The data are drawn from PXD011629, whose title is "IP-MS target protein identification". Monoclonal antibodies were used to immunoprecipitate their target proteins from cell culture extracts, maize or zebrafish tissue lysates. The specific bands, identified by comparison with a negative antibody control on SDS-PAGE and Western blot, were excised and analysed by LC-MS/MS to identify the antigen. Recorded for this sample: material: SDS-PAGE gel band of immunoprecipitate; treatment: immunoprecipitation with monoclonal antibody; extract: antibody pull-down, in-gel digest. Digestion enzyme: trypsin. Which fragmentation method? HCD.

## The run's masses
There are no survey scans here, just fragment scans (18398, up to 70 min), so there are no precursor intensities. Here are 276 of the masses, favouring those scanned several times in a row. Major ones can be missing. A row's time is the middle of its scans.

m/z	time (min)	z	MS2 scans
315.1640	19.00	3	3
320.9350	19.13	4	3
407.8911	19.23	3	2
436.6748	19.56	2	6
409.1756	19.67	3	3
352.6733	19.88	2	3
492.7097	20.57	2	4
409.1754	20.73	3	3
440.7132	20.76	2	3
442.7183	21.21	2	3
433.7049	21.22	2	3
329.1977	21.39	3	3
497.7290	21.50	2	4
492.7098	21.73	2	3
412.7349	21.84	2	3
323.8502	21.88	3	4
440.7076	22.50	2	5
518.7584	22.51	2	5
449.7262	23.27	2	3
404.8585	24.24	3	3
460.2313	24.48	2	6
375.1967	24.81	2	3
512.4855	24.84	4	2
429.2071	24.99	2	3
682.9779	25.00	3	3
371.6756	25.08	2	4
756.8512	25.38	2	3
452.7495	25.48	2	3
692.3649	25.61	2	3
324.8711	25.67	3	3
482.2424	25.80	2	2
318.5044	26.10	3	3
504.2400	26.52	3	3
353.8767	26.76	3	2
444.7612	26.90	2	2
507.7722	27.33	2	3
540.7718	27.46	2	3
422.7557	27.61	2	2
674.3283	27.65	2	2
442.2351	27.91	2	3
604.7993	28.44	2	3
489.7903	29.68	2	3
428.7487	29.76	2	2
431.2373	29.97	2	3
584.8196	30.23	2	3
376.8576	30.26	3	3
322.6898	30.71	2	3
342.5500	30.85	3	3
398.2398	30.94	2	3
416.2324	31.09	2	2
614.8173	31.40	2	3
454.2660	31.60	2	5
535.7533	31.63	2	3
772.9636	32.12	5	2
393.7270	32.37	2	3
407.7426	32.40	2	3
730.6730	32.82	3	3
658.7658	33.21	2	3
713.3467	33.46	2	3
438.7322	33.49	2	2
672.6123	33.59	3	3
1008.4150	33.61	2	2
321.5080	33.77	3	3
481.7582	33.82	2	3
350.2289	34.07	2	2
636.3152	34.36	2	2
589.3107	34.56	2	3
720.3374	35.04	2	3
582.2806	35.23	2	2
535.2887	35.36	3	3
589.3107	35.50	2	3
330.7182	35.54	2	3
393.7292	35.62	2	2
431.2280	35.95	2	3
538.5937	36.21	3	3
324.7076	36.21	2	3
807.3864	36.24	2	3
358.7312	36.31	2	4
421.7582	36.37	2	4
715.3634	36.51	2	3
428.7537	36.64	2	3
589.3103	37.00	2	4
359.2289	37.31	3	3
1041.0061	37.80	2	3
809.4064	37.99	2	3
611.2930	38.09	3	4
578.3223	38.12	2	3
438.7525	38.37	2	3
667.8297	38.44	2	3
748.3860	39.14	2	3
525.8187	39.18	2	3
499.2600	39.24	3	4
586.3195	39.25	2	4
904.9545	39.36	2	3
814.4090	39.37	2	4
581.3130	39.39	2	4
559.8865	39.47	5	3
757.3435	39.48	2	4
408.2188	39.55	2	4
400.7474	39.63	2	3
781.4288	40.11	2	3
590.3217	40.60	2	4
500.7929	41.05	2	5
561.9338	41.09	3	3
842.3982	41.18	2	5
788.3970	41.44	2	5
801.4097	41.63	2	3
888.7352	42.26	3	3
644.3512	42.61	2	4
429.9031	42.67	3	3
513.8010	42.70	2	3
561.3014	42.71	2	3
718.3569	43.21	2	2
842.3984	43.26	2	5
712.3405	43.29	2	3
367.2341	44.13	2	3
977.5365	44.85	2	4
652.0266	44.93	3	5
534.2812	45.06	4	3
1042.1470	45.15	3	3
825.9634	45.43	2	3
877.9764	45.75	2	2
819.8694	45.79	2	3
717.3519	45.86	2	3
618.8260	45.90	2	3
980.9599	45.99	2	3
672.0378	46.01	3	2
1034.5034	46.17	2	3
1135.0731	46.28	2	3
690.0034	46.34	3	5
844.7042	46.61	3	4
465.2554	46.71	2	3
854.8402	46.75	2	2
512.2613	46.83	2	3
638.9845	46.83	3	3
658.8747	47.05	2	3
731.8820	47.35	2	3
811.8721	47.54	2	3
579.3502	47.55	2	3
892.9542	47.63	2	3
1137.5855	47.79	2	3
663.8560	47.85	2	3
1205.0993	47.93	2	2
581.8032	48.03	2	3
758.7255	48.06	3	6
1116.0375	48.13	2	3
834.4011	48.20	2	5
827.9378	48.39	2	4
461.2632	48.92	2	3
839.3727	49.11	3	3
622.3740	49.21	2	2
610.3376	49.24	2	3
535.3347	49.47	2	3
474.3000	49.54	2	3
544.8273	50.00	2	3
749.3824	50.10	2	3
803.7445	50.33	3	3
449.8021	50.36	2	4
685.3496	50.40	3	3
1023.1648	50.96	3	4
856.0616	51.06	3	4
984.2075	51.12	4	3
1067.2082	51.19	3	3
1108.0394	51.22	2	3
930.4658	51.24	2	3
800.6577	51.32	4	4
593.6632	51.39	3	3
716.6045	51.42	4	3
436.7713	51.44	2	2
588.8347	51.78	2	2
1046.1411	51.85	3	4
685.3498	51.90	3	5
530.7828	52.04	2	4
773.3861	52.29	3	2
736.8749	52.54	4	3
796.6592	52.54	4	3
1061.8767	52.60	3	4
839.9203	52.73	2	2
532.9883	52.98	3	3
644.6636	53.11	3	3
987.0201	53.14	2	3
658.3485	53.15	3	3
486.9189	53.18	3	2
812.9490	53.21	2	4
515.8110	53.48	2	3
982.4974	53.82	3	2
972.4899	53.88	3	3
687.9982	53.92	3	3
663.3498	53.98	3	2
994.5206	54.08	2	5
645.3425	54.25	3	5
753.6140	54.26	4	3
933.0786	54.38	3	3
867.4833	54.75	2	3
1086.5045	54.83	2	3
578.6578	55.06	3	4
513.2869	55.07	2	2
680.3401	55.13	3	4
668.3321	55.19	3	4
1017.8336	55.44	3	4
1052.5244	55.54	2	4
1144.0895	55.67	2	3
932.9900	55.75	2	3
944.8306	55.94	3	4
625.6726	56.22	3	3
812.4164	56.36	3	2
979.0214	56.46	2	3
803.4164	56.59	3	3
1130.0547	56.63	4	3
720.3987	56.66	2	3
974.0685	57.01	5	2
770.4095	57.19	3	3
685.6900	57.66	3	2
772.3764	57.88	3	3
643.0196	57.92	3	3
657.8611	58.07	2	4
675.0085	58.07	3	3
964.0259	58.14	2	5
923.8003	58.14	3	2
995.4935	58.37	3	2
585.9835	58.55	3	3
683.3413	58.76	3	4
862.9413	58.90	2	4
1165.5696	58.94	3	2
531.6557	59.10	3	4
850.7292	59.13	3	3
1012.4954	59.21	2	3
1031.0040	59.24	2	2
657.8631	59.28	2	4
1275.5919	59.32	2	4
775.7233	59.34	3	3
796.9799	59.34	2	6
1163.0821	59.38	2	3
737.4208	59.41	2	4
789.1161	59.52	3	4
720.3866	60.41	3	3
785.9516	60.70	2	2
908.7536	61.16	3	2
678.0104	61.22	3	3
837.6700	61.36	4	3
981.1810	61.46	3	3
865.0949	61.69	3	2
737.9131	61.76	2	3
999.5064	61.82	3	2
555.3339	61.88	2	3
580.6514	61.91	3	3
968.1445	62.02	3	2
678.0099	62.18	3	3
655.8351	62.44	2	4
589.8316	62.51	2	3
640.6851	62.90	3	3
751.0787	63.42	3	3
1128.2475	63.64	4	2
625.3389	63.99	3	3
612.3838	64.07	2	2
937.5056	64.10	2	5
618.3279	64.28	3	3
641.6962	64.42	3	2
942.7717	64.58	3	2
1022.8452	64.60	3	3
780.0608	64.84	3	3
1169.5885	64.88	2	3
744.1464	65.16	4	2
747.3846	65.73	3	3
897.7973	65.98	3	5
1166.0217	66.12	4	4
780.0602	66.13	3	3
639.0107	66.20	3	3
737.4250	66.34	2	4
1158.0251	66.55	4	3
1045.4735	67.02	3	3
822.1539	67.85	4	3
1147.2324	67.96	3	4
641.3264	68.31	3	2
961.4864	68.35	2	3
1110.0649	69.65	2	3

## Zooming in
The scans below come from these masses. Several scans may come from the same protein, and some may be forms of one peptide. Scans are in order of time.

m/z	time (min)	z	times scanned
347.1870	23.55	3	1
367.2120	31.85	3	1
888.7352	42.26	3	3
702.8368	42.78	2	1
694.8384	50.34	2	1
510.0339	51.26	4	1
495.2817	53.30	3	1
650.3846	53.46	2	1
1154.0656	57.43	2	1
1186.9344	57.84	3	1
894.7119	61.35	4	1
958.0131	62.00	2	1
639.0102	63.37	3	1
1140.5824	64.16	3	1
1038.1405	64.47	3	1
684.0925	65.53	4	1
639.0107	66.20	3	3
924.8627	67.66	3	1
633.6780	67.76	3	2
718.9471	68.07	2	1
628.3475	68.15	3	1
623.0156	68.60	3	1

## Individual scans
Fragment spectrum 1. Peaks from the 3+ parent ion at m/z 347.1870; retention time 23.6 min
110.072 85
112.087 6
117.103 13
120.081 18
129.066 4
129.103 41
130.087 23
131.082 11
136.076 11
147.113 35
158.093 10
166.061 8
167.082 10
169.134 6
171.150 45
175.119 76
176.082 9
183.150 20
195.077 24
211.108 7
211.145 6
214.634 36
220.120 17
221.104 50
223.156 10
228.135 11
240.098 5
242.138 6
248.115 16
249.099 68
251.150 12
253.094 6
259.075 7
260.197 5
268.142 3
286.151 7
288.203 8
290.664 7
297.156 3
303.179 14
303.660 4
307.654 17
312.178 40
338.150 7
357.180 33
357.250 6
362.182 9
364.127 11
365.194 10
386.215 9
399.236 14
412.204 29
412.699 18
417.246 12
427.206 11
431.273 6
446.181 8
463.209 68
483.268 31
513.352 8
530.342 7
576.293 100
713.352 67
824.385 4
Identified fragments:
110.072: imm. H
112.087: imm. R-NH3
158.093: y1-NH3
171.150: a2
175.119: y1
223.156: int(HL-CO)
228.135: int(VQ)
251.150: int(HL)
286.151: y2-NH3
303.179: y2
357.180: y5++
365.194: int(VQH)
412.699: y6-NH3++
446.181: y3-NH3
463.209: y3
576.293: y4
713.352: y5
824.385: y6-NH3
Potential peptides: {"VVQHLC(cam)QR": "firm"}

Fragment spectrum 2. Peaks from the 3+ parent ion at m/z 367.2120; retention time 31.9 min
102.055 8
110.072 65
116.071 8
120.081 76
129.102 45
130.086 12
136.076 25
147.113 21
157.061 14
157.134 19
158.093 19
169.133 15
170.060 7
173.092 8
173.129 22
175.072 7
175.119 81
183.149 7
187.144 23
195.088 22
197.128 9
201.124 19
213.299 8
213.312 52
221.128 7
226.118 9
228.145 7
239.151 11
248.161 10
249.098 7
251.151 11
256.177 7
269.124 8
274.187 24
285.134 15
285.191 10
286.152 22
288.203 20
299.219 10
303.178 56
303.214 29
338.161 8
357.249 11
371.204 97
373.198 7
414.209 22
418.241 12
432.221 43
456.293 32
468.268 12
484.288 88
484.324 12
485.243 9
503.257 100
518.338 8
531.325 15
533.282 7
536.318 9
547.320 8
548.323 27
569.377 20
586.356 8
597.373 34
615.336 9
Identified fragments:
102.055: imm. E
120.081: b2-NH3++
158.093: y1-NH3
175.119: y1
239.151: b2-NH3
256.177: b2
286.152: y2-NH3
303.178: y2
371.204: b3
414.209: y3-H2O
432.221: y3
456.293: a4
484.288: b4
485.243: y4-H2O
503.257: y4
569.377: a5
597.373: b5
Potential peptides: {"VRDLLAEQR": "firm"}

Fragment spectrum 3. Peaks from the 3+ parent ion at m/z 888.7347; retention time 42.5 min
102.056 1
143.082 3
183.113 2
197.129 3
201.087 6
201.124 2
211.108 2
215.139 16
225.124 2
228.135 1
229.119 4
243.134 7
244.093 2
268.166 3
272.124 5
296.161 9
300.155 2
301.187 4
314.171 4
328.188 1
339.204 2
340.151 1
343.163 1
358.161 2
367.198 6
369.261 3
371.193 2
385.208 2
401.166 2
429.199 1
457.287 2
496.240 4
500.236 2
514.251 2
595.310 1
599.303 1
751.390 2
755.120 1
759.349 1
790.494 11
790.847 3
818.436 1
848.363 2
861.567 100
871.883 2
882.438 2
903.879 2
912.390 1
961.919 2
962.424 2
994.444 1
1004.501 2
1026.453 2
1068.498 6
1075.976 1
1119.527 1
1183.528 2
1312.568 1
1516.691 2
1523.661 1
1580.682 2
Identified fragments:
102.056: a1
215.139: a2
225.124: b2-H2O
243.134: b2
272.124: int(AAE)
296.161: b3-H2O
300.155: int(AEV)
301.187: y3
314.171: b3
328.188: int(VEV)
340.151: int(EVE-H2O)
343.163: int(VQD)
358.161: int(EVE)
367.198: b4-H2O
371.193: int(AAEV)
385.208: b4
429.199: int(AEVE)
457.287: y4
496.240: b5-H2O
514.251: b5
595.310: b6-H2O
751.390: y6
790.847: y14++
818.436: y7-CH4SO
848.363: y15++
882.438: y7
903.879: y16-NH3++
912.390: y16++
961.919: y17++
962.424: y17++ M+1
994.444: y8-NH3
1004.501: y9-CH4SO
1026.453: y18++
1068.498: y9
1075.976: y19++
1119.527: y10-CH4SO
1183.528: y10
1312.568: y11
1516.691: y14-CH4SO
1523.661: y13
1580.682: y14
Potential peptides: {"ELAAEVEVQDGPNEDGEMFM(ox)RPGK": "good", "ELAAEVEVQDGPNEDGEM(ox)FMRPGK": "speculative"}

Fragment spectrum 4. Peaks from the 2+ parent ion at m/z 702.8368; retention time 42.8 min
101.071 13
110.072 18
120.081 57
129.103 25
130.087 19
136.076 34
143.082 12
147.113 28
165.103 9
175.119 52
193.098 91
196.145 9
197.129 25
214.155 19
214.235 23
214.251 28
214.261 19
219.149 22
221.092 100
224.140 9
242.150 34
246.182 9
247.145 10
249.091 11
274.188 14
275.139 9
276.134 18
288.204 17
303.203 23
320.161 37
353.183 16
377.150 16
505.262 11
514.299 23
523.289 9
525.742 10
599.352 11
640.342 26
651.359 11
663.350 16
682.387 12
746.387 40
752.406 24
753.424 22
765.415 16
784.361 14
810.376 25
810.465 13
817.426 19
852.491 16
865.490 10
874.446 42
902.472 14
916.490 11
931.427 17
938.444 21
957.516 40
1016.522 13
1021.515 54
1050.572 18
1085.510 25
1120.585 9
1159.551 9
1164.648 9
Identified fragments:
101.071: imm. Q
120.081: imm. F
136.076: imm. Y
175.119: y1
193.098: a2
221.092: b2
274.188: y2
320.161: b3
599.352: y5-CH4SO
663.350: y5
746.387: y6-CH4SO
874.446: y7-CH4SO
938.444: y7
1021.515: y8-CH4SO
1085.510: y8
1120.585: y9-CH4SO
Potential peptides: {"GYVFQM(ox)EM(ox)IVR": "firm"}

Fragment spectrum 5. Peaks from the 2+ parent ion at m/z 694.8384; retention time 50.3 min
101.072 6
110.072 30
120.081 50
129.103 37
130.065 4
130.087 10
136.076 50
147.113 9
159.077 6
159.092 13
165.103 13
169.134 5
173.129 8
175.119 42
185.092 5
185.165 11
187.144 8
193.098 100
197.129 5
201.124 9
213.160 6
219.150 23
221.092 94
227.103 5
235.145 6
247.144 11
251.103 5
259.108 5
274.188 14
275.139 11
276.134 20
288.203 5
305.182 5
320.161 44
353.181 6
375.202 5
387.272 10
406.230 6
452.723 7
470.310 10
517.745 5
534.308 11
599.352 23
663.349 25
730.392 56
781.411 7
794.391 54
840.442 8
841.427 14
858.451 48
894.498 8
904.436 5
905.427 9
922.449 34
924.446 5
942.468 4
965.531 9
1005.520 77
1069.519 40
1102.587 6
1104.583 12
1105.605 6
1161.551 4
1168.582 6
Against scan 4, the neutral mass is about 16.00 Da lighter. Recurring here: scan 4's b2, b3, y1, y2 and y5. Shifted by that mass: scan 4's y7 to 922.449, y8 to 1069.519.
Identified fragments:
101.072: imm. Q
120.081: imm. F
136.076: imm. Y
175.119: y1
185.165: int(IV-CO)
193.098: a2
213.160: int(IV)
219.150: int(VF-CO)
221.092: b2
247.144: int(VF)
274.188: y2
276.134: int(FQ)
320.161: b3
375.202: int(VFQ)
387.272: y3
452.723: y7-H2O++
470.310: y4-CH4SO
534.308: y4
599.352: y5-CH4SO
663.349: y5
730.392: y6-CH4SO
794.391: y6
858.451: y7-CH4SO
904.436: y7-H2O
905.427: y7-NH3
922.449: y7
1005.520: y8-CH4SO
1069.519: y8
1104.583: y9-CH4SO
1168.582: y9
Potential peptides: {"GYVFQMEM(ox)IVR": "firm"}

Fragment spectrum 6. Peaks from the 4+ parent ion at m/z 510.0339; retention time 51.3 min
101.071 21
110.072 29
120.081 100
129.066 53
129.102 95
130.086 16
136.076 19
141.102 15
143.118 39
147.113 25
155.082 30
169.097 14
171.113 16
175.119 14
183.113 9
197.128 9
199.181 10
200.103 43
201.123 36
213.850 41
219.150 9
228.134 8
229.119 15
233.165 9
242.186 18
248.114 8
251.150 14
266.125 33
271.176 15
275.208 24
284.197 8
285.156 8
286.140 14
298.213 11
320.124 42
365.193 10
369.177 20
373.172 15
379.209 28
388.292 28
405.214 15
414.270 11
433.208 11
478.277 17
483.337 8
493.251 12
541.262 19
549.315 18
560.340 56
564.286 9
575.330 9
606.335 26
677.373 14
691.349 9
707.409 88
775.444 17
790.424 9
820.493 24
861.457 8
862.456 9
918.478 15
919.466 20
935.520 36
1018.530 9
Identified fragments:
101.071: a2
110.072: imm. H
120.081: imm. F
129.066: b2
129.102: y1-H2O
130.086: y1-NH3
141.102: int(PA-CO)
143.118: int(AV-CO)
147.113: y1
169.097: int(PA)
171.113: int(AV)
200.103: b3
201.123: int(LD-CO)
228.134: int(GAV)
229.119: int(LD)
242.186: int(LK)
251.150: int(HL)
266.125: int(GAH)
275.208: y2
285.156: int(GAVG)
286.140: int(GLD)
320.124: int(FGD)
365.193: int(VGAH)
373.172: int(SGLD)
379.209: int(GAHL)
388.292: y3
433.208: int(DIFG)
541.262: int(PASGLD)
560.340: y5
564.286: b7
677.373: b8
707.409: y6
820.493: y7
861.457: y17-NH3++
935.520: y8
Potential peptides: {"AGAVGAHLPASGLDIFGDLKK": "firm"}

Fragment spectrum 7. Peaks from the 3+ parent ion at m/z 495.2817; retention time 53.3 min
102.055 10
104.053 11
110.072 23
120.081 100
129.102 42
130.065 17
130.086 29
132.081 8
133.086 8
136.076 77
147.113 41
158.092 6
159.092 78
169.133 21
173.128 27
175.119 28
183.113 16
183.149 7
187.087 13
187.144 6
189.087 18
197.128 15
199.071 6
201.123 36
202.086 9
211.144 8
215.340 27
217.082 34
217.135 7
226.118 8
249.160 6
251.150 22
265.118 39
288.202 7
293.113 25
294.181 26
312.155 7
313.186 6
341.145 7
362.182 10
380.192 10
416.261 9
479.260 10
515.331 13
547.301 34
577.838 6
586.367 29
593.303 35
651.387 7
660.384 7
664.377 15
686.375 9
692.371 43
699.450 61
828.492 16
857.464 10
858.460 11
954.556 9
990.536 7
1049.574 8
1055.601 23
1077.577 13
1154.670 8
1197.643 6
Identified fragments:
102.055: imm. E
120.081: imm. F
129.102: y1-H2O
130.086: y1-NH3
147.113: y1
173.128: a2
183.113: b2-H2O
201.123: b2
294.181: y2
312.155: b3-H2O
577.838: y9++
651.387: y5
954.556: y7
1055.601: y8
1154.670: y9
Potential peptides: {"LSEVTFRPLFFK": "firm"}

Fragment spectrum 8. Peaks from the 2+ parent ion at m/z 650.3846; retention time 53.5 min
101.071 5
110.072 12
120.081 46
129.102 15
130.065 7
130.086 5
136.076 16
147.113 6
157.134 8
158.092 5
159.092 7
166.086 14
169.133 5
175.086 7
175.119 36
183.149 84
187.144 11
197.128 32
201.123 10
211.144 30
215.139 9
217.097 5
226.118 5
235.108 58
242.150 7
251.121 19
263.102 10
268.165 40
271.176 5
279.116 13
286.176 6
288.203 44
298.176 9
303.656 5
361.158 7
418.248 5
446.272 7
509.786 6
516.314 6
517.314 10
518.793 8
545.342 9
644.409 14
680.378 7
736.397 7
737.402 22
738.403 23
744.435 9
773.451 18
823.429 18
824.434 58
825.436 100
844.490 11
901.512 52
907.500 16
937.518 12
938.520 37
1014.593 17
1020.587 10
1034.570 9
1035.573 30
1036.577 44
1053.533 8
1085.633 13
Identified fragments:
158.092: y1-NH3
175.119: y1
187.144: a2
197.128: b2-H2O
215.139: b2
242.150: int(ALG)
268.165: b3-H2O
271.176: y2-NH3
286.176: b3
288.203: y2
446.272: y4
545.342: y5
644.409: y6
773.451: y7
844.490: y8
901.512: y9
1014.593: y10
1085.633: y11
Potential peptides: {"LTALGAEVVSALR": "firm"}

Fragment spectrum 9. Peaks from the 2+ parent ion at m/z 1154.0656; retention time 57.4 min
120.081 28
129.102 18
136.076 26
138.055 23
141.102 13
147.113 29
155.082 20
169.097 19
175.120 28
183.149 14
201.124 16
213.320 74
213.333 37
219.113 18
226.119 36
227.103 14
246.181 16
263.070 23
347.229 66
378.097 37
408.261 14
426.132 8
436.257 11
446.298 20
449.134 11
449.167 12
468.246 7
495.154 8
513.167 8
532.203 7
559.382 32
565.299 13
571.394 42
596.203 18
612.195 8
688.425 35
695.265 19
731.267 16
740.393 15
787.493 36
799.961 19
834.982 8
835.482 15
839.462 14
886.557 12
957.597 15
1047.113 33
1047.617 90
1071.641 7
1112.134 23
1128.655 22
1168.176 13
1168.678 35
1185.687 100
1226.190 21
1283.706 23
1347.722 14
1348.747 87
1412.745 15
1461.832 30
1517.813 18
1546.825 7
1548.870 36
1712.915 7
Identified fragments:
120.081: imm. F
129.102: y1-H2O
136.076: imm. Y
147.113: y1
201.124: int(SL)
219.113: b2
246.181: y2
263.070: int(DM(ox))
347.229: y3
378.097: int(DDM(ox))
426.132: int(DM(ox)Y)
446.298: y4
449.134: int(ADDM(ox))
449.167: b4
513.167: int(DM(ox)YS)
532.203: b5-CH4SO
559.382: y5
596.203: b5
688.425: y6
695.265: b6-CH4SO
787.493: y7
886.557: y8
957.597: y9
1071.641: y10
1128.655: y11
1185.687: y12
1348.747: y13
1461.832: y14
1548.870: y15
Potential peptides: {"FADDM(ox)YSLYGGNAVVELVTVK": "firm"}

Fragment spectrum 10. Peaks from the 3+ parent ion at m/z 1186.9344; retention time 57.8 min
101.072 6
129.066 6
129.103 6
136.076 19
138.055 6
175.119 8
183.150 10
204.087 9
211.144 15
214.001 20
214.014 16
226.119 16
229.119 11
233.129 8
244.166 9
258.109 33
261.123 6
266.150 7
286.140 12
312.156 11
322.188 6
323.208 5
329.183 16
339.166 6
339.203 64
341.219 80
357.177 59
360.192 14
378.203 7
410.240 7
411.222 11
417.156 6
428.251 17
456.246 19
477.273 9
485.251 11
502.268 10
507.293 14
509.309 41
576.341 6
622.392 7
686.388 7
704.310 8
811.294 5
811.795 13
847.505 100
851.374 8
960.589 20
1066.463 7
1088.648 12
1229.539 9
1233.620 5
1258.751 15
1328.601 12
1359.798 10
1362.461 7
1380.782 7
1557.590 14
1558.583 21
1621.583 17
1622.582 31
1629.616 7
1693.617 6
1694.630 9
Identified fragments:
101.072: a2
129.066: b2
129.103: y1-H2O
136.076: imm. Y
183.150: int(IP-CO)
211.144: int(IP)
226.119: int(PQ)
229.119: int(EV)
244.166: y2
258.109: b3
266.150: int(PPA)
286.140: int(GEV)
323.208: y3-H2O
329.183: a4
339.166: b4-H2O
339.203: int(QIP)
341.219: y3
357.177: b4
410.240: int(QLPA)
417.156: int(C(cam)QQ)
428.251: a5
456.246: b5
507.293: int(PQLPA)
509.309: y5
622.392: y6
704.310: int(PPAM(ox)YQ)
847.505: y8
960.589: y9
1088.648: y10
1258.751: y12
1359.798: y13
Potential peptides: {"AGEVVPPAM(ox)YQFSQYVC(cam)QQTGLQIPQLPAPPK": "good"}

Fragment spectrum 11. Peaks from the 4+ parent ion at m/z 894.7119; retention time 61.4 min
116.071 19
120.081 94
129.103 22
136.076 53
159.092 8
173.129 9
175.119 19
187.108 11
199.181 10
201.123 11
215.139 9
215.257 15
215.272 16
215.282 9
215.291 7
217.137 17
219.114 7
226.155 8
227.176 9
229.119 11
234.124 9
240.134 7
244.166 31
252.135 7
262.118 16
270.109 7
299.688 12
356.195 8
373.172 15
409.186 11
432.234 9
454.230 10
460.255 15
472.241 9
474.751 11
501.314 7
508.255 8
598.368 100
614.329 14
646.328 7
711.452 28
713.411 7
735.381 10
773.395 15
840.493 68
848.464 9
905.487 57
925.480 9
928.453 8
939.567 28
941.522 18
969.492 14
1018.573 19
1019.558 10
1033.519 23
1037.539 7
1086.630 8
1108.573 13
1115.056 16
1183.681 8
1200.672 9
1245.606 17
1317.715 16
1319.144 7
Identified fragments:
120.081: imm. F
136.076: imm. Y
173.129: int(LS-CO)
175.119: y1
199.181: int(LL-CO)
201.123: int(LS)
227.176: int(LL)
229.119: int(LD)
234.124: int(FN-CO)
240.134: int(PAA)
262.118: int(FN)
299.688: y6++
409.186: int(FNF)
432.234: b3
501.314: y5
508.255: int(FNFV)
598.368: y6
711.452: y7
713.411: b6
840.493: y8
939.567: y9
941.522: b8
969.492: b17++
1033.519: b18++
1086.630: y10
1115.056: b19++
1200.672: y11
1245.606: b21++
1319.144: b22++
Potential peptides: {"RFQPALLDLSTVEDHNTQYFNFVELPAAALR": "good"}

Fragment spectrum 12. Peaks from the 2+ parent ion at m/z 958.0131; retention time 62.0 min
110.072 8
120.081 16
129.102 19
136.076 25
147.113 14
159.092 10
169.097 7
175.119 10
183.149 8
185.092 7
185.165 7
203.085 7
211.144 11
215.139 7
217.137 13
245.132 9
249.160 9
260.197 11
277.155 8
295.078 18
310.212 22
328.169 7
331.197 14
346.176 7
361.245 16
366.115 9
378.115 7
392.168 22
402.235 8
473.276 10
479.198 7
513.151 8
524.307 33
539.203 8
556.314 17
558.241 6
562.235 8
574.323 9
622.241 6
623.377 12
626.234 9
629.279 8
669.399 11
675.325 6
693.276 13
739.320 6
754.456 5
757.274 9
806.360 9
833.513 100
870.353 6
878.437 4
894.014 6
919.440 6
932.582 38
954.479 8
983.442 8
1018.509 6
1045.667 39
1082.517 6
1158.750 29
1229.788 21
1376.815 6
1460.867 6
Identified fragments:
129.102: y1-H2O
136.076: imm. Y
147.113: y1
183.149: int(PL-CO)
211.144: int(PL)
215.139: int(TI)
217.137: a2
245.132: b2
260.197: y2
295.078: int(MM(diox))
310.212: int(LVP)
361.245: y3
473.276: int(PLVY)
513.151: int(MM(diox)M(ox)A)
524.307: y4
539.203: b4
574.323: int(PLVYT)
622.241: b5-CH4SO
623.377: y5
693.276: b6-CH4SO
757.274: b6
806.360: b7-CH4SO
833.513: y7
870.353: b7
919.440: b8-CH4SO
932.582: y8
983.442: b8
1018.509: b9-CH4SO
1045.667: y9
1082.517: b9
1158.750: y10
1229.788: y11
1376.815: y12
Potential peptides: {"MLMM(diox)M(ox)ALLVPLVYTIK": "fair", "MLM(diox)MM(ox)ALLVPLVYTIK": "speculative"}

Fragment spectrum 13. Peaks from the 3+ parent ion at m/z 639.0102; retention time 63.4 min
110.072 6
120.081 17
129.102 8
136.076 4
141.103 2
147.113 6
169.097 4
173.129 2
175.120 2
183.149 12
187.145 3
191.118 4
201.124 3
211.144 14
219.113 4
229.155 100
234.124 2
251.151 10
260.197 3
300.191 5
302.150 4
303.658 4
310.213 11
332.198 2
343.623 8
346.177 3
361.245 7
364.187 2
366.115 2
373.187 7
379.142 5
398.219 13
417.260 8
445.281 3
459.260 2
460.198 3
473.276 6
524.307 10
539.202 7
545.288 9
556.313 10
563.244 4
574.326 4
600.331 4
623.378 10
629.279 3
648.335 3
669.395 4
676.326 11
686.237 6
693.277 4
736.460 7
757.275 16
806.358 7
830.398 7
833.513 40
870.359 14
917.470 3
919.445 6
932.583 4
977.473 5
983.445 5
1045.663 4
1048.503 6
Identified fragments:
129.102: y1-H2O
136.076: imm. Y
147.113: y1
260.197: y2
310.213: int(LVP)
346.177: int(VYT-H2O)
361.245: y3
364.187: int(VYT)
417.260: y7++
473.276: int(PLVY)
524.307: y4
539.202: b4
574.326: int(PLVYT)
623.378: y5
686.237: b5
693.277: b6-CH4SO
736.460: y6
757.275: b6
806.358: b7-CH4SO
833.513: y7
870.359: b7
919.445: b8-CH4SO
932.583: y8
983.445: b8
1045.663: y9
Potential peptides: {"MLMM(diox)M(ox)ALLVPLVYTIK": "fair"}

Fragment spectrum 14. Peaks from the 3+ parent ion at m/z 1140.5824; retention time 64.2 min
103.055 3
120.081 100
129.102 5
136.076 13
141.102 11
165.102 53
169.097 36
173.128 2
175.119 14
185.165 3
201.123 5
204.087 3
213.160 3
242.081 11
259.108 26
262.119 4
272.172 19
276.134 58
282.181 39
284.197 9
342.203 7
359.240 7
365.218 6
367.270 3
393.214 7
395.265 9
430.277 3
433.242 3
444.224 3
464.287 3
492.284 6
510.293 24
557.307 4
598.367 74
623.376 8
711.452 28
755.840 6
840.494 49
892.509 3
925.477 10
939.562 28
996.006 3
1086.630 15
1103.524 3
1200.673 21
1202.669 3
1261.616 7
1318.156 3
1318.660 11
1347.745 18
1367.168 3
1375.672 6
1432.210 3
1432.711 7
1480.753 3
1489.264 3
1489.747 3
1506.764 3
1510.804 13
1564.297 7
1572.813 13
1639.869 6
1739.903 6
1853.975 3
Against scan 11, the neutral mass is about 156.09 Da lighter. Recurring here: that scan's y1, y6, y7, y8, y9, y10 and y11. Shifted by that mass: scan 11's b3 to 276.134 (b2 here), b6 to 557.307 (b5 here).
Identified fragments:
120.081: imm. F
136.076: imm. Y
141.102: int(PA-CO)
169.097: int(PA)
173.128: int(LS-CO)
175.119: y1
201.123: int(LS)
259.108: b2-NH3
262.119: int(FN)
276.134: b2
282.181: int(PAL)
342.203: int(LLD)
359.240: y3
395.265: int(PALL)
430.277: y4
444.224: b4
510.293: int(PALLD)
557.307: b5
598.367: y6
623.376: int(PALLDL)
711.452: y7
840.494: y8
939.562: y9
996.006: y17++
1086.630: y10
1200.673: y11
1261.616: y22++
1318.156: y23++
1347.745: y12
1367.168: y24-NH3++
1375.672: y24++
1432.210: y25++
1432.711: y25++ M+1
1510.804: y13
1564.297: y28-NH3++
1572.813: y28++
1739.903: y15
Potential peptides: {"FQPALLDLSTVEDHNTQYFNFVELPAAALR": "firm"}

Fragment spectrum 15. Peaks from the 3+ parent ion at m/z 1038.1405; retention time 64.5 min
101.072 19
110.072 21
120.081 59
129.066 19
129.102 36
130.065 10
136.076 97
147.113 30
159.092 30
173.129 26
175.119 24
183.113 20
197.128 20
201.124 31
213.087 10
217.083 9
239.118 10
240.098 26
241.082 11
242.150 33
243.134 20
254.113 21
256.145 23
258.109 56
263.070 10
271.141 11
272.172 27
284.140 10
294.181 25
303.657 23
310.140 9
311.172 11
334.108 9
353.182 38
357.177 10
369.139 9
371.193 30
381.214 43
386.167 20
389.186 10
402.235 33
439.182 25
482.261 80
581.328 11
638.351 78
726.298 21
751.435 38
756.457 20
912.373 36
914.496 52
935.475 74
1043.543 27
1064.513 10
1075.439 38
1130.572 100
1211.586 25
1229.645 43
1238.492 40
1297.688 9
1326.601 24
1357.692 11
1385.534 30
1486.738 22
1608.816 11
Identified fragments:
101.072: imm. Q
120.081: imm. F
129.102: y1-H2O
136.076: imm. Y
147.113: y1
159.092: imm. W
173.129: int(VT-CO)
183.113: int(VT-H2O)
201.124: int(VT)
213.087: int(PD)
217.083: int(SE)
240.098: int(QE-H2O)
242.150: int(LQ)
256.145: a2
258.109: int(QE)
284.140: b2
294.181: y2
310.140: int(PPD)
353.182: int(LQE-H2O)
357.177: int(EQV)
371.193: int(LQE)
381.214: y3
386.167: int(QEQ)
389.186: int(M(ox)LQ)
439.182: int(PPDE)
482.261: y4
581.328: y5
638.351: y6
751.435: y7
912.373: b8
914.496: y8
1043.543: y9
1075.439: b9
1130.572: y10
1229.645: y11
1238.492: b10
1357.692: y12
1385.534: b11
1486.738: y13
Potential peptides: {"WPPDETGEYYM(ox)LQEQVSEYLGVTSFK": "firm"}

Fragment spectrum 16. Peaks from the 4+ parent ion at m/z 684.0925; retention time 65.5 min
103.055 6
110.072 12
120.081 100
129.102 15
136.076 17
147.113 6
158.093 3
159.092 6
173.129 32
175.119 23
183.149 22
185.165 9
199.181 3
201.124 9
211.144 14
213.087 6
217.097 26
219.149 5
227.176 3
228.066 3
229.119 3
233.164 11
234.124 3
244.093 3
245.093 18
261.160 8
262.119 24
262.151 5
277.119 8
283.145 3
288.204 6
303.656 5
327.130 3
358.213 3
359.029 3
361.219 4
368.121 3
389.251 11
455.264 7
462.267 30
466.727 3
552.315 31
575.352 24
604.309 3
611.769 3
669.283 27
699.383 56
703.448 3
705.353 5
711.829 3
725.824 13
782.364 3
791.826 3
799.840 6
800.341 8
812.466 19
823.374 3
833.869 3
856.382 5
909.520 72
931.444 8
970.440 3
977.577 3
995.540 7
Identified fragments:
110.072: imm. H
120.081: imm. F
136.076: imm. Y
158.093: y1-NH3
175.119: y1
183.149: int(LP-CO)
199.181: int(LL-CO)
201.124: int(DL-CO)
211.144: int(LP)
213.087: int(PD)
227.176: int(LL)
229.119: int(DL)
233.164: int(LF-CO)
234.124: a2
245.093: b2-NH3
261.160: int(LF)
262.119: b2
288.204: y2
327.130: int(NPD)
358.213: int(PLF)
368.121: int(HDD)
389.251: y3
455.264: y7++
552.315: y4
699.383: y5
799.840: b13++
800.341: b13++ M+1
812.466: y6
856.382: b14++
909.520: y7
Potential peptides: {"FNPDNLM(ox)HVFHDDLLPLFYTLR": "good"}

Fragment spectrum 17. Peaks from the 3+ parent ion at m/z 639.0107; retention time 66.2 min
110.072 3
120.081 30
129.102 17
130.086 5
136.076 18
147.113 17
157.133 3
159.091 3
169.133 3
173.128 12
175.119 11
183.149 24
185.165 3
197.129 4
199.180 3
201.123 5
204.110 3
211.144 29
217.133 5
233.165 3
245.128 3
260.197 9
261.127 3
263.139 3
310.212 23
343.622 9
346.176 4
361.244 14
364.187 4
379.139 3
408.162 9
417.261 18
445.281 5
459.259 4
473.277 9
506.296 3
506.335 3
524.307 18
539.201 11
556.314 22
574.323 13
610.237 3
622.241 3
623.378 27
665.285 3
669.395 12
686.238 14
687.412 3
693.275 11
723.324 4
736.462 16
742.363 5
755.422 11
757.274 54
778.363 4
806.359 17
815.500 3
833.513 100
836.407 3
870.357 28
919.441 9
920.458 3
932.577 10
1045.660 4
Identified fragments:
129.102: y1-H2O
130.086: y1-NH3
136.076: imm. Y
147.113: y1
169.133: int(VP-CO)
183.149: int(PL-CO)
197.129: int(VP)
211.144: int(PL)
217.133: a2
245.128: b2
260.197: y2
263.139: int(VY)
310.212: int(LVP)
346.176: int(VYT-H2O)
361.244: y3
364.187: int(VYT)
408.162: b3
417.261: y7++
473.277: int(PLVY)
506.296: y4-H2O
524.307: y4
539.201: b4
574.323: int(PLVYT)
622.241: b5-CH4SO
623.378: y5
686.238: b5
693.275: b6-CH4SO
736.462: y6
757.274: b6
806.359: b7-CH4SO
815.500: y7-H2O
833.513: y7
870.357: b7
919.441: b8-CH4SO
932.577: y8
1045.660: y9
Potential peptides: {"MLM(diox)MM(ox)ALLVPLVYTIK": "fair", "M(diox)LMMM(ox)ALLVPLVYTIK": "speculative"}

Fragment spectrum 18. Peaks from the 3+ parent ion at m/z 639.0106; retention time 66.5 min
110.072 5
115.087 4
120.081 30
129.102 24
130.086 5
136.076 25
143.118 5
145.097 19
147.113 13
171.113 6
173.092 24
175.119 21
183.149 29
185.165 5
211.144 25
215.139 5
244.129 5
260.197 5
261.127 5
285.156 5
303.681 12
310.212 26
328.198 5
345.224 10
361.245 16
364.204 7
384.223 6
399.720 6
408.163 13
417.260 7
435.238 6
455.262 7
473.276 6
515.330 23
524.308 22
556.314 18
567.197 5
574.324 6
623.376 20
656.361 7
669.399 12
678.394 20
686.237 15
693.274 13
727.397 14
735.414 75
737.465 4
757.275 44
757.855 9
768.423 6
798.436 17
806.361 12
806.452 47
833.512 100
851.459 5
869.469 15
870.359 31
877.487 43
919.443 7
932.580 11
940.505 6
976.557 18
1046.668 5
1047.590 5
Identified fragments:
129.102: y1-H2O
130.086: y1-NH3
136.076: imm. Y
147.113: y1
260.197: y2
303.681: y5-NH3++
310.212: int(LVP)
361.245: y3
408.163: b3
417.260: y7++
473.276: int(PLVY)
524.308: y4
574.324: int(PLVYT)
623.376: y5
686.237: b5
693.274: b6-CH4SO
757.275: b6
806.361: b7-CH4SO
833.512: y7
870.359: b7
919.443: b8-CH4SO
932.580: y8
Potential peptides: {"MLM(diox)MM(ox)ALLVPLVYTIK": "tentative", "M(diox)LMMM(ox)ALLVPLVYTIK": "speculative", "M(diox)LMM(ox)MALLVPLVYTIK": "speculative"}

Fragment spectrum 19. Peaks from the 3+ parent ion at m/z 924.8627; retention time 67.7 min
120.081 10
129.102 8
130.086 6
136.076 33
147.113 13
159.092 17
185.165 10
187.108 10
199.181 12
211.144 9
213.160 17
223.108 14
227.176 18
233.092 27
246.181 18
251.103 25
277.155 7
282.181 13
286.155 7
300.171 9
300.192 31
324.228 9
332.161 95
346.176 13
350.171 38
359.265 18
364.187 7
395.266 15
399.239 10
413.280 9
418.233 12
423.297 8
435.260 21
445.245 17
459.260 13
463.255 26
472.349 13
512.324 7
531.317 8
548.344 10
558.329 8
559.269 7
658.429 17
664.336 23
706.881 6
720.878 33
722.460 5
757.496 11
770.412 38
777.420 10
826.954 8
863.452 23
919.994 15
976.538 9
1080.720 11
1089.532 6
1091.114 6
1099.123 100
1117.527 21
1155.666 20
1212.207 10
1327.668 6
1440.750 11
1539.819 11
Identified fragments:
129.102: y1-H2O
130.086: y1-NH3
136.076: imm. Y
147.113: y1
159.092: imm. W
185.165: int(VL-CO)
187.108: int(SV)
199.181: int(LL-CO)
211.144: int(LP)
213.160: int(VL)
223.108: a2
227.176: int(LL)
233.092: b2-H2O
246.181: y2
251.103: b2
282.181: int(SVL-H2O)
286.155: int(VW)
300.171: int(WL)
300.192: int(SVL)
324.228: int(LLP)
332.161: b3-H2O
350.171: b3
359.265: y3
399.239: int(IVW)
423.297: int(VLLP)
435.260: a4
445.245: b4-H2O
463.255: b4
472.349: y4
512.324: int(LIVW)
558.329: b5-H2O
658.429: y5
722.460: int(PLIVWL)
757.496: y6
1080.720: y9
1099.123: y18++
1155.666: y19++
1212.207: y20++
Potential peptides: {"YSVLLPTYNERENLPLIVWLLVK": "firm"}

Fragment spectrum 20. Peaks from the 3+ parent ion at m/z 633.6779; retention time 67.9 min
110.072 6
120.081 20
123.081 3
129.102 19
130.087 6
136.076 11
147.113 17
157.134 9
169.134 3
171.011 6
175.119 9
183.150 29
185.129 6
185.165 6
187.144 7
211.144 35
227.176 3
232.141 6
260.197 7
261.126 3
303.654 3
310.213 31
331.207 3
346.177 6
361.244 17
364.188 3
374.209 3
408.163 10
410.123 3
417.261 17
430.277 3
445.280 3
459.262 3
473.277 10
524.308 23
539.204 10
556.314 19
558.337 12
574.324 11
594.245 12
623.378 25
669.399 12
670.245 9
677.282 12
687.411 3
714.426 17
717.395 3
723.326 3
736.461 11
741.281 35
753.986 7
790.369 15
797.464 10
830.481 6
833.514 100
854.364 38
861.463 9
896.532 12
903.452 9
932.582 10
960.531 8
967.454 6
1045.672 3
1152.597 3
Identified fragments:
129.102: y1-H2O
130.087: y1-NH3
136.076: imm. Y
147.113: y1
157.134: int(AL-CO)
183.150: int(PL-CO)
185.129: int(AL)
211.144: int(PL)
227.176: int(LL)
260.197: y2
261.126: b2
310.213: int(LVP)
346.177: int(VYT-H2O)
361.244: y3
364.188: int(VYT)
408.163: b3
410.123: int(M(ox)MM)
417.261: y7++
473.277: int(PLVY)
524.308: y4
539.204: b4
574.324: int(PLVYT)
623.378: y5
670.245: b5
677.282: b6-CH4SO
687.411: int(PLVYTI)
736.461: y6
741.281: b6
790.369: b7-CH4SO
833.514: y7
854.364: b7
903.452: b8-CH4SO
932.582: y8
967.454: b8
1045.672: y9
Potential peptides: {"M(ox)LM(ox)MMALLVPLVYTIK": "good"}

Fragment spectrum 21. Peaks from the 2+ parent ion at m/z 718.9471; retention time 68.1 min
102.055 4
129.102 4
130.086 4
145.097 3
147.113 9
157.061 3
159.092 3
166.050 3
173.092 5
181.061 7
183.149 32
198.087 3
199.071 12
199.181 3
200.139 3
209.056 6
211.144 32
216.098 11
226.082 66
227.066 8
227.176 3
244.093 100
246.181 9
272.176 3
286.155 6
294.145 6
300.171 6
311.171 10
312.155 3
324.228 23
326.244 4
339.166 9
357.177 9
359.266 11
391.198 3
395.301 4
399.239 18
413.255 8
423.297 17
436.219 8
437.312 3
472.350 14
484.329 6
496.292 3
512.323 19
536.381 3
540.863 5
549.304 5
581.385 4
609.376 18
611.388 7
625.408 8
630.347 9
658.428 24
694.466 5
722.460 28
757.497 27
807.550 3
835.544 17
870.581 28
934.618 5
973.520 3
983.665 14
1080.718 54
Compared with scan 19, this peptide measures about 1335.69 Da lighter. Recurring here: scan 19's y1, y2, y3, y4, y5, y6 and y9.
Identified fragments:
102.055: a1
129.102: y1-H2O
130.086: y1-NH3
147.113: y1
159.092: imm. W
183.149: int(LP-CO)
199.181: int(LI-CO)
211.144: int(LP)
216.098: a2
226.082: b2-H2O
227.066: b2-NH3
227.176: int(LI)
244.093: b2
246.181: y2
272.176: int(WL-CO)
286.155: int(VW)
300.171: int(WL)
324.228: int(LPL)
326.244: int(LIV)
339.166: b3-H2O
357.177: b3
359.266: y3
399.239: int(IVW)
413.255: int(WLL)
423.297: int(PLIV)
436.219: b4-H2O
437.312: int(LPLI)
472.350: y4
512.323: int(LIVW)
540.863: y9++
549.304: b5-H2O
609.376: int(PLIVW)
658.428: y5
722.460: int(PLIVWL)
757.497: y6
870.581: y7
983.665: y8
1080.718: y9
Potential peptides: {"ENLPLIVWLLVK": "firm"}

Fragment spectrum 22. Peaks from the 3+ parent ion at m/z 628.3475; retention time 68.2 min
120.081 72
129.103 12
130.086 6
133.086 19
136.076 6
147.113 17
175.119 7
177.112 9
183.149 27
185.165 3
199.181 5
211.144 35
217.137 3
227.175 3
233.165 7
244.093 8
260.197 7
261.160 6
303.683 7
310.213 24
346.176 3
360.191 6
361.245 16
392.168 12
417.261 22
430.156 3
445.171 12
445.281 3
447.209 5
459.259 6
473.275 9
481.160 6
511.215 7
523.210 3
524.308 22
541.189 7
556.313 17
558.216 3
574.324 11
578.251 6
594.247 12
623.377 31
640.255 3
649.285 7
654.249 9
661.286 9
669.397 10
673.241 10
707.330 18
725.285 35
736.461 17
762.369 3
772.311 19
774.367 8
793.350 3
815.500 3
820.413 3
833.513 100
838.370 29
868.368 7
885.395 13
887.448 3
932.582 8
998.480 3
Against scan 20, the neutral mass is about 15.99 Da lighter. Recurring here: scan 20's y2, y3, y4, y5, y6, y7, y7++ and y8. Shifted by that mass: that scan's b3 to 392.168, b4 to 523.210, b5 to 654.249, b6 to 725.285, b7 to 838.370.
Identified fragments:
129.103: y1-H2O
130.086: y1-NH3
136.076: imm. Y
147.113: y1
183.149: int(PL-CO)
199.181: int(LL-CO)
211.144: int(PL)
217.137: a2
227.175: int(LL)
260.197: y2
310.213: int(LVP)
361.245: y3
392.168: b3
417.261: y7++
447.209: int(MMAL)
473.275: int(PLVY)
481.160: int(M(ox)MMA)
523.210: b4
524.308: y4
574.324: int(PLVYT)
623.377: y5
654.249: b5
661.286: b6-CH4SO
725.285: b6
736.461: y6
774.367: b7-CH4SO
815.500: y7-H2O
833.513: y7
838.370: b7
932.582: y8
Potential peptides: {"MLM(ox)MMALLVPLVYTIK": "fair", "M(ox)LMMMALLVPLVYTIK": "speculative"}

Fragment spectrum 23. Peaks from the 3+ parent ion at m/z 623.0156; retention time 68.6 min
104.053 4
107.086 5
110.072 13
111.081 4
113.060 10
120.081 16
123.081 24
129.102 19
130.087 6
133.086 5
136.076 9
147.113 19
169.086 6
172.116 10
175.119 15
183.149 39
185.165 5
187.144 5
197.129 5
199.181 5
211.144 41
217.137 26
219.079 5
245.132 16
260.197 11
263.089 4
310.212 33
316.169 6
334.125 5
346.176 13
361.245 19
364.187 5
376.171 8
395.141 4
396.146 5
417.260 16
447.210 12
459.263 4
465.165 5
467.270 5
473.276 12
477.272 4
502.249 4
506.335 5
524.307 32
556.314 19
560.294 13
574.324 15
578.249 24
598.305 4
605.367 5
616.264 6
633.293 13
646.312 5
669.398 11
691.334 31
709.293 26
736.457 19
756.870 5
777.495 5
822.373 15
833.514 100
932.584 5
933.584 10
Relative to scan 20, this peptide measures about 31.99 Da lighter. Recurring here: scan 20's y1, y2, y3, y4, y6, y7, y7++ and y8. Shifted by that mass: scan 20's b3 to 376.171, b6 to 709.293, b7 to 822.373.
Identified fragments:
104.053: imm. M
129.102: y1-H2O
130.087: y1-NH3
136.076: imm. Y
147.113: y1
217.137: a2
245.132: b2
260.197: y2
310.212: int(LVP)
316.169: int(MAL)
334.125: int(MMA)
346.176: int(VYT-H2O)
361.245: y3
364.187: int(VYT)
376.171: b3
417.260: y7++
447.210: int(MMAL)
465.165: int(MMMA)
473.276: int(PLVY)
477.272: int(LVYT)
524.307: y4
574.324: int(PLVYT)
605.367: y5-H2O
709.293: b6
736.457: y6
822.373: b7
833.514: y7
932.584: y8
Potential peptides: {"MLMMMALLVPLVYTIK": "firm"}

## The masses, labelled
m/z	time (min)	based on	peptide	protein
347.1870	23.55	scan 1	VVQHLC(cam)QR	THEM6
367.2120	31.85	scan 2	VRDLLAEQR	THEM6
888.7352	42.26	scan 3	ELAAEVEVQDGPNEDGEMFM(ox)RPGK (site uncertain)	CYC1
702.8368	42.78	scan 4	GYVFQM(ox)EM(ox)IVR	DPM1
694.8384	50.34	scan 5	GYVFQMEM(ox)IVR	DPM1
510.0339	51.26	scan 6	AGAVGAHLPASGLDIFGDLKK	SEC11C
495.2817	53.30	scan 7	LSEVTFRPLFFK	HEATR1
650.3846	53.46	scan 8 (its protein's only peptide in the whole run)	LTALGAEVVSALR	MFHAS1 (rests on one peptide)
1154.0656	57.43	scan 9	FADDM(ox)YSLYGGNAVVELVTVK	ATP6AP2
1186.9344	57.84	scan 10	AGEVVPPAM(ox)YQFSQYVC(cam)QQTGLQIPQLPAPPK	MICOS13
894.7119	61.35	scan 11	RFQPALLDLSTVEDHNTQYFNFVELPAAALR	POMGNT2
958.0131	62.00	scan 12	MLMM(diox)M(ox)ALLVPLVYTIK (site uncertain)	CYC1
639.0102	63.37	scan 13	MLMM(diox)M(ox)ALLVPLVYTIK (uncertain)	CYC1, if the peptide is right
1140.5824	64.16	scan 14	FQPALLDLSTVEDHNTQYFNFVELPAAALR	POMGNT2
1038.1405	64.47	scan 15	WPPDETGEYYM(ox)LQEQVSEYLGVTSFK	PHF10
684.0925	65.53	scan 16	FNPDNLM(ox)HVFHDDLLPLFYTLR	POMGNT2
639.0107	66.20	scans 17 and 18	MLM(diox)MM(ox)ALLVPLVYTIK (uncertain)	CYC1, if the peptide is right
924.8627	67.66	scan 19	YSVLLPTYNERENLPLIVWLLVK	DPM1
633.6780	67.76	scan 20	M(ox)LM(ox)MMALLVPLVYTIK	CYC1
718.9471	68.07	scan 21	ENLPLIVWLLVK	DPM1
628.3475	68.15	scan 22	MLM(ox)MMALLVPLVYTIK (site uncertain)	CYC1
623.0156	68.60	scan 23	MLMMMALLVPLVYTIK	CYC1

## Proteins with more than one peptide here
- Scans 1 and 2: 2 peptides of Protein THEM6 (THEM6, Q8WUY1, Homo sapiens). These scans cover residues 41-49 and 163-170 of its 208 residues.
- Scans 3, 12, 18, 20, 22 and 23: 2 peptides of Cytochrome c1, heme protein, mitochondrial (CYC1, P08574, Homo sapiens). These scans cover residues 147-170 and 292-307 of its 325 residues. Scans 13 and 17 may belong here too.
- Scans 4, 5, 19 and 21: 3 peptides of Dolichol-phosphate mannosyltransferase subunit 1 (DPM1, O60762, Homo sapiens). These scans cover residues 27-49 and 206-216 of its 260 residues.
- Scans 11, 14 and 16: 3 peptides of Protein O-linked-mannose beta-1,4-N-acetylglucosaminyltransferase 2 (POMGNT2, Q8NAT1, Homo sapiens). These scans cover residues 111-141 and 159-180 of its 580 residues.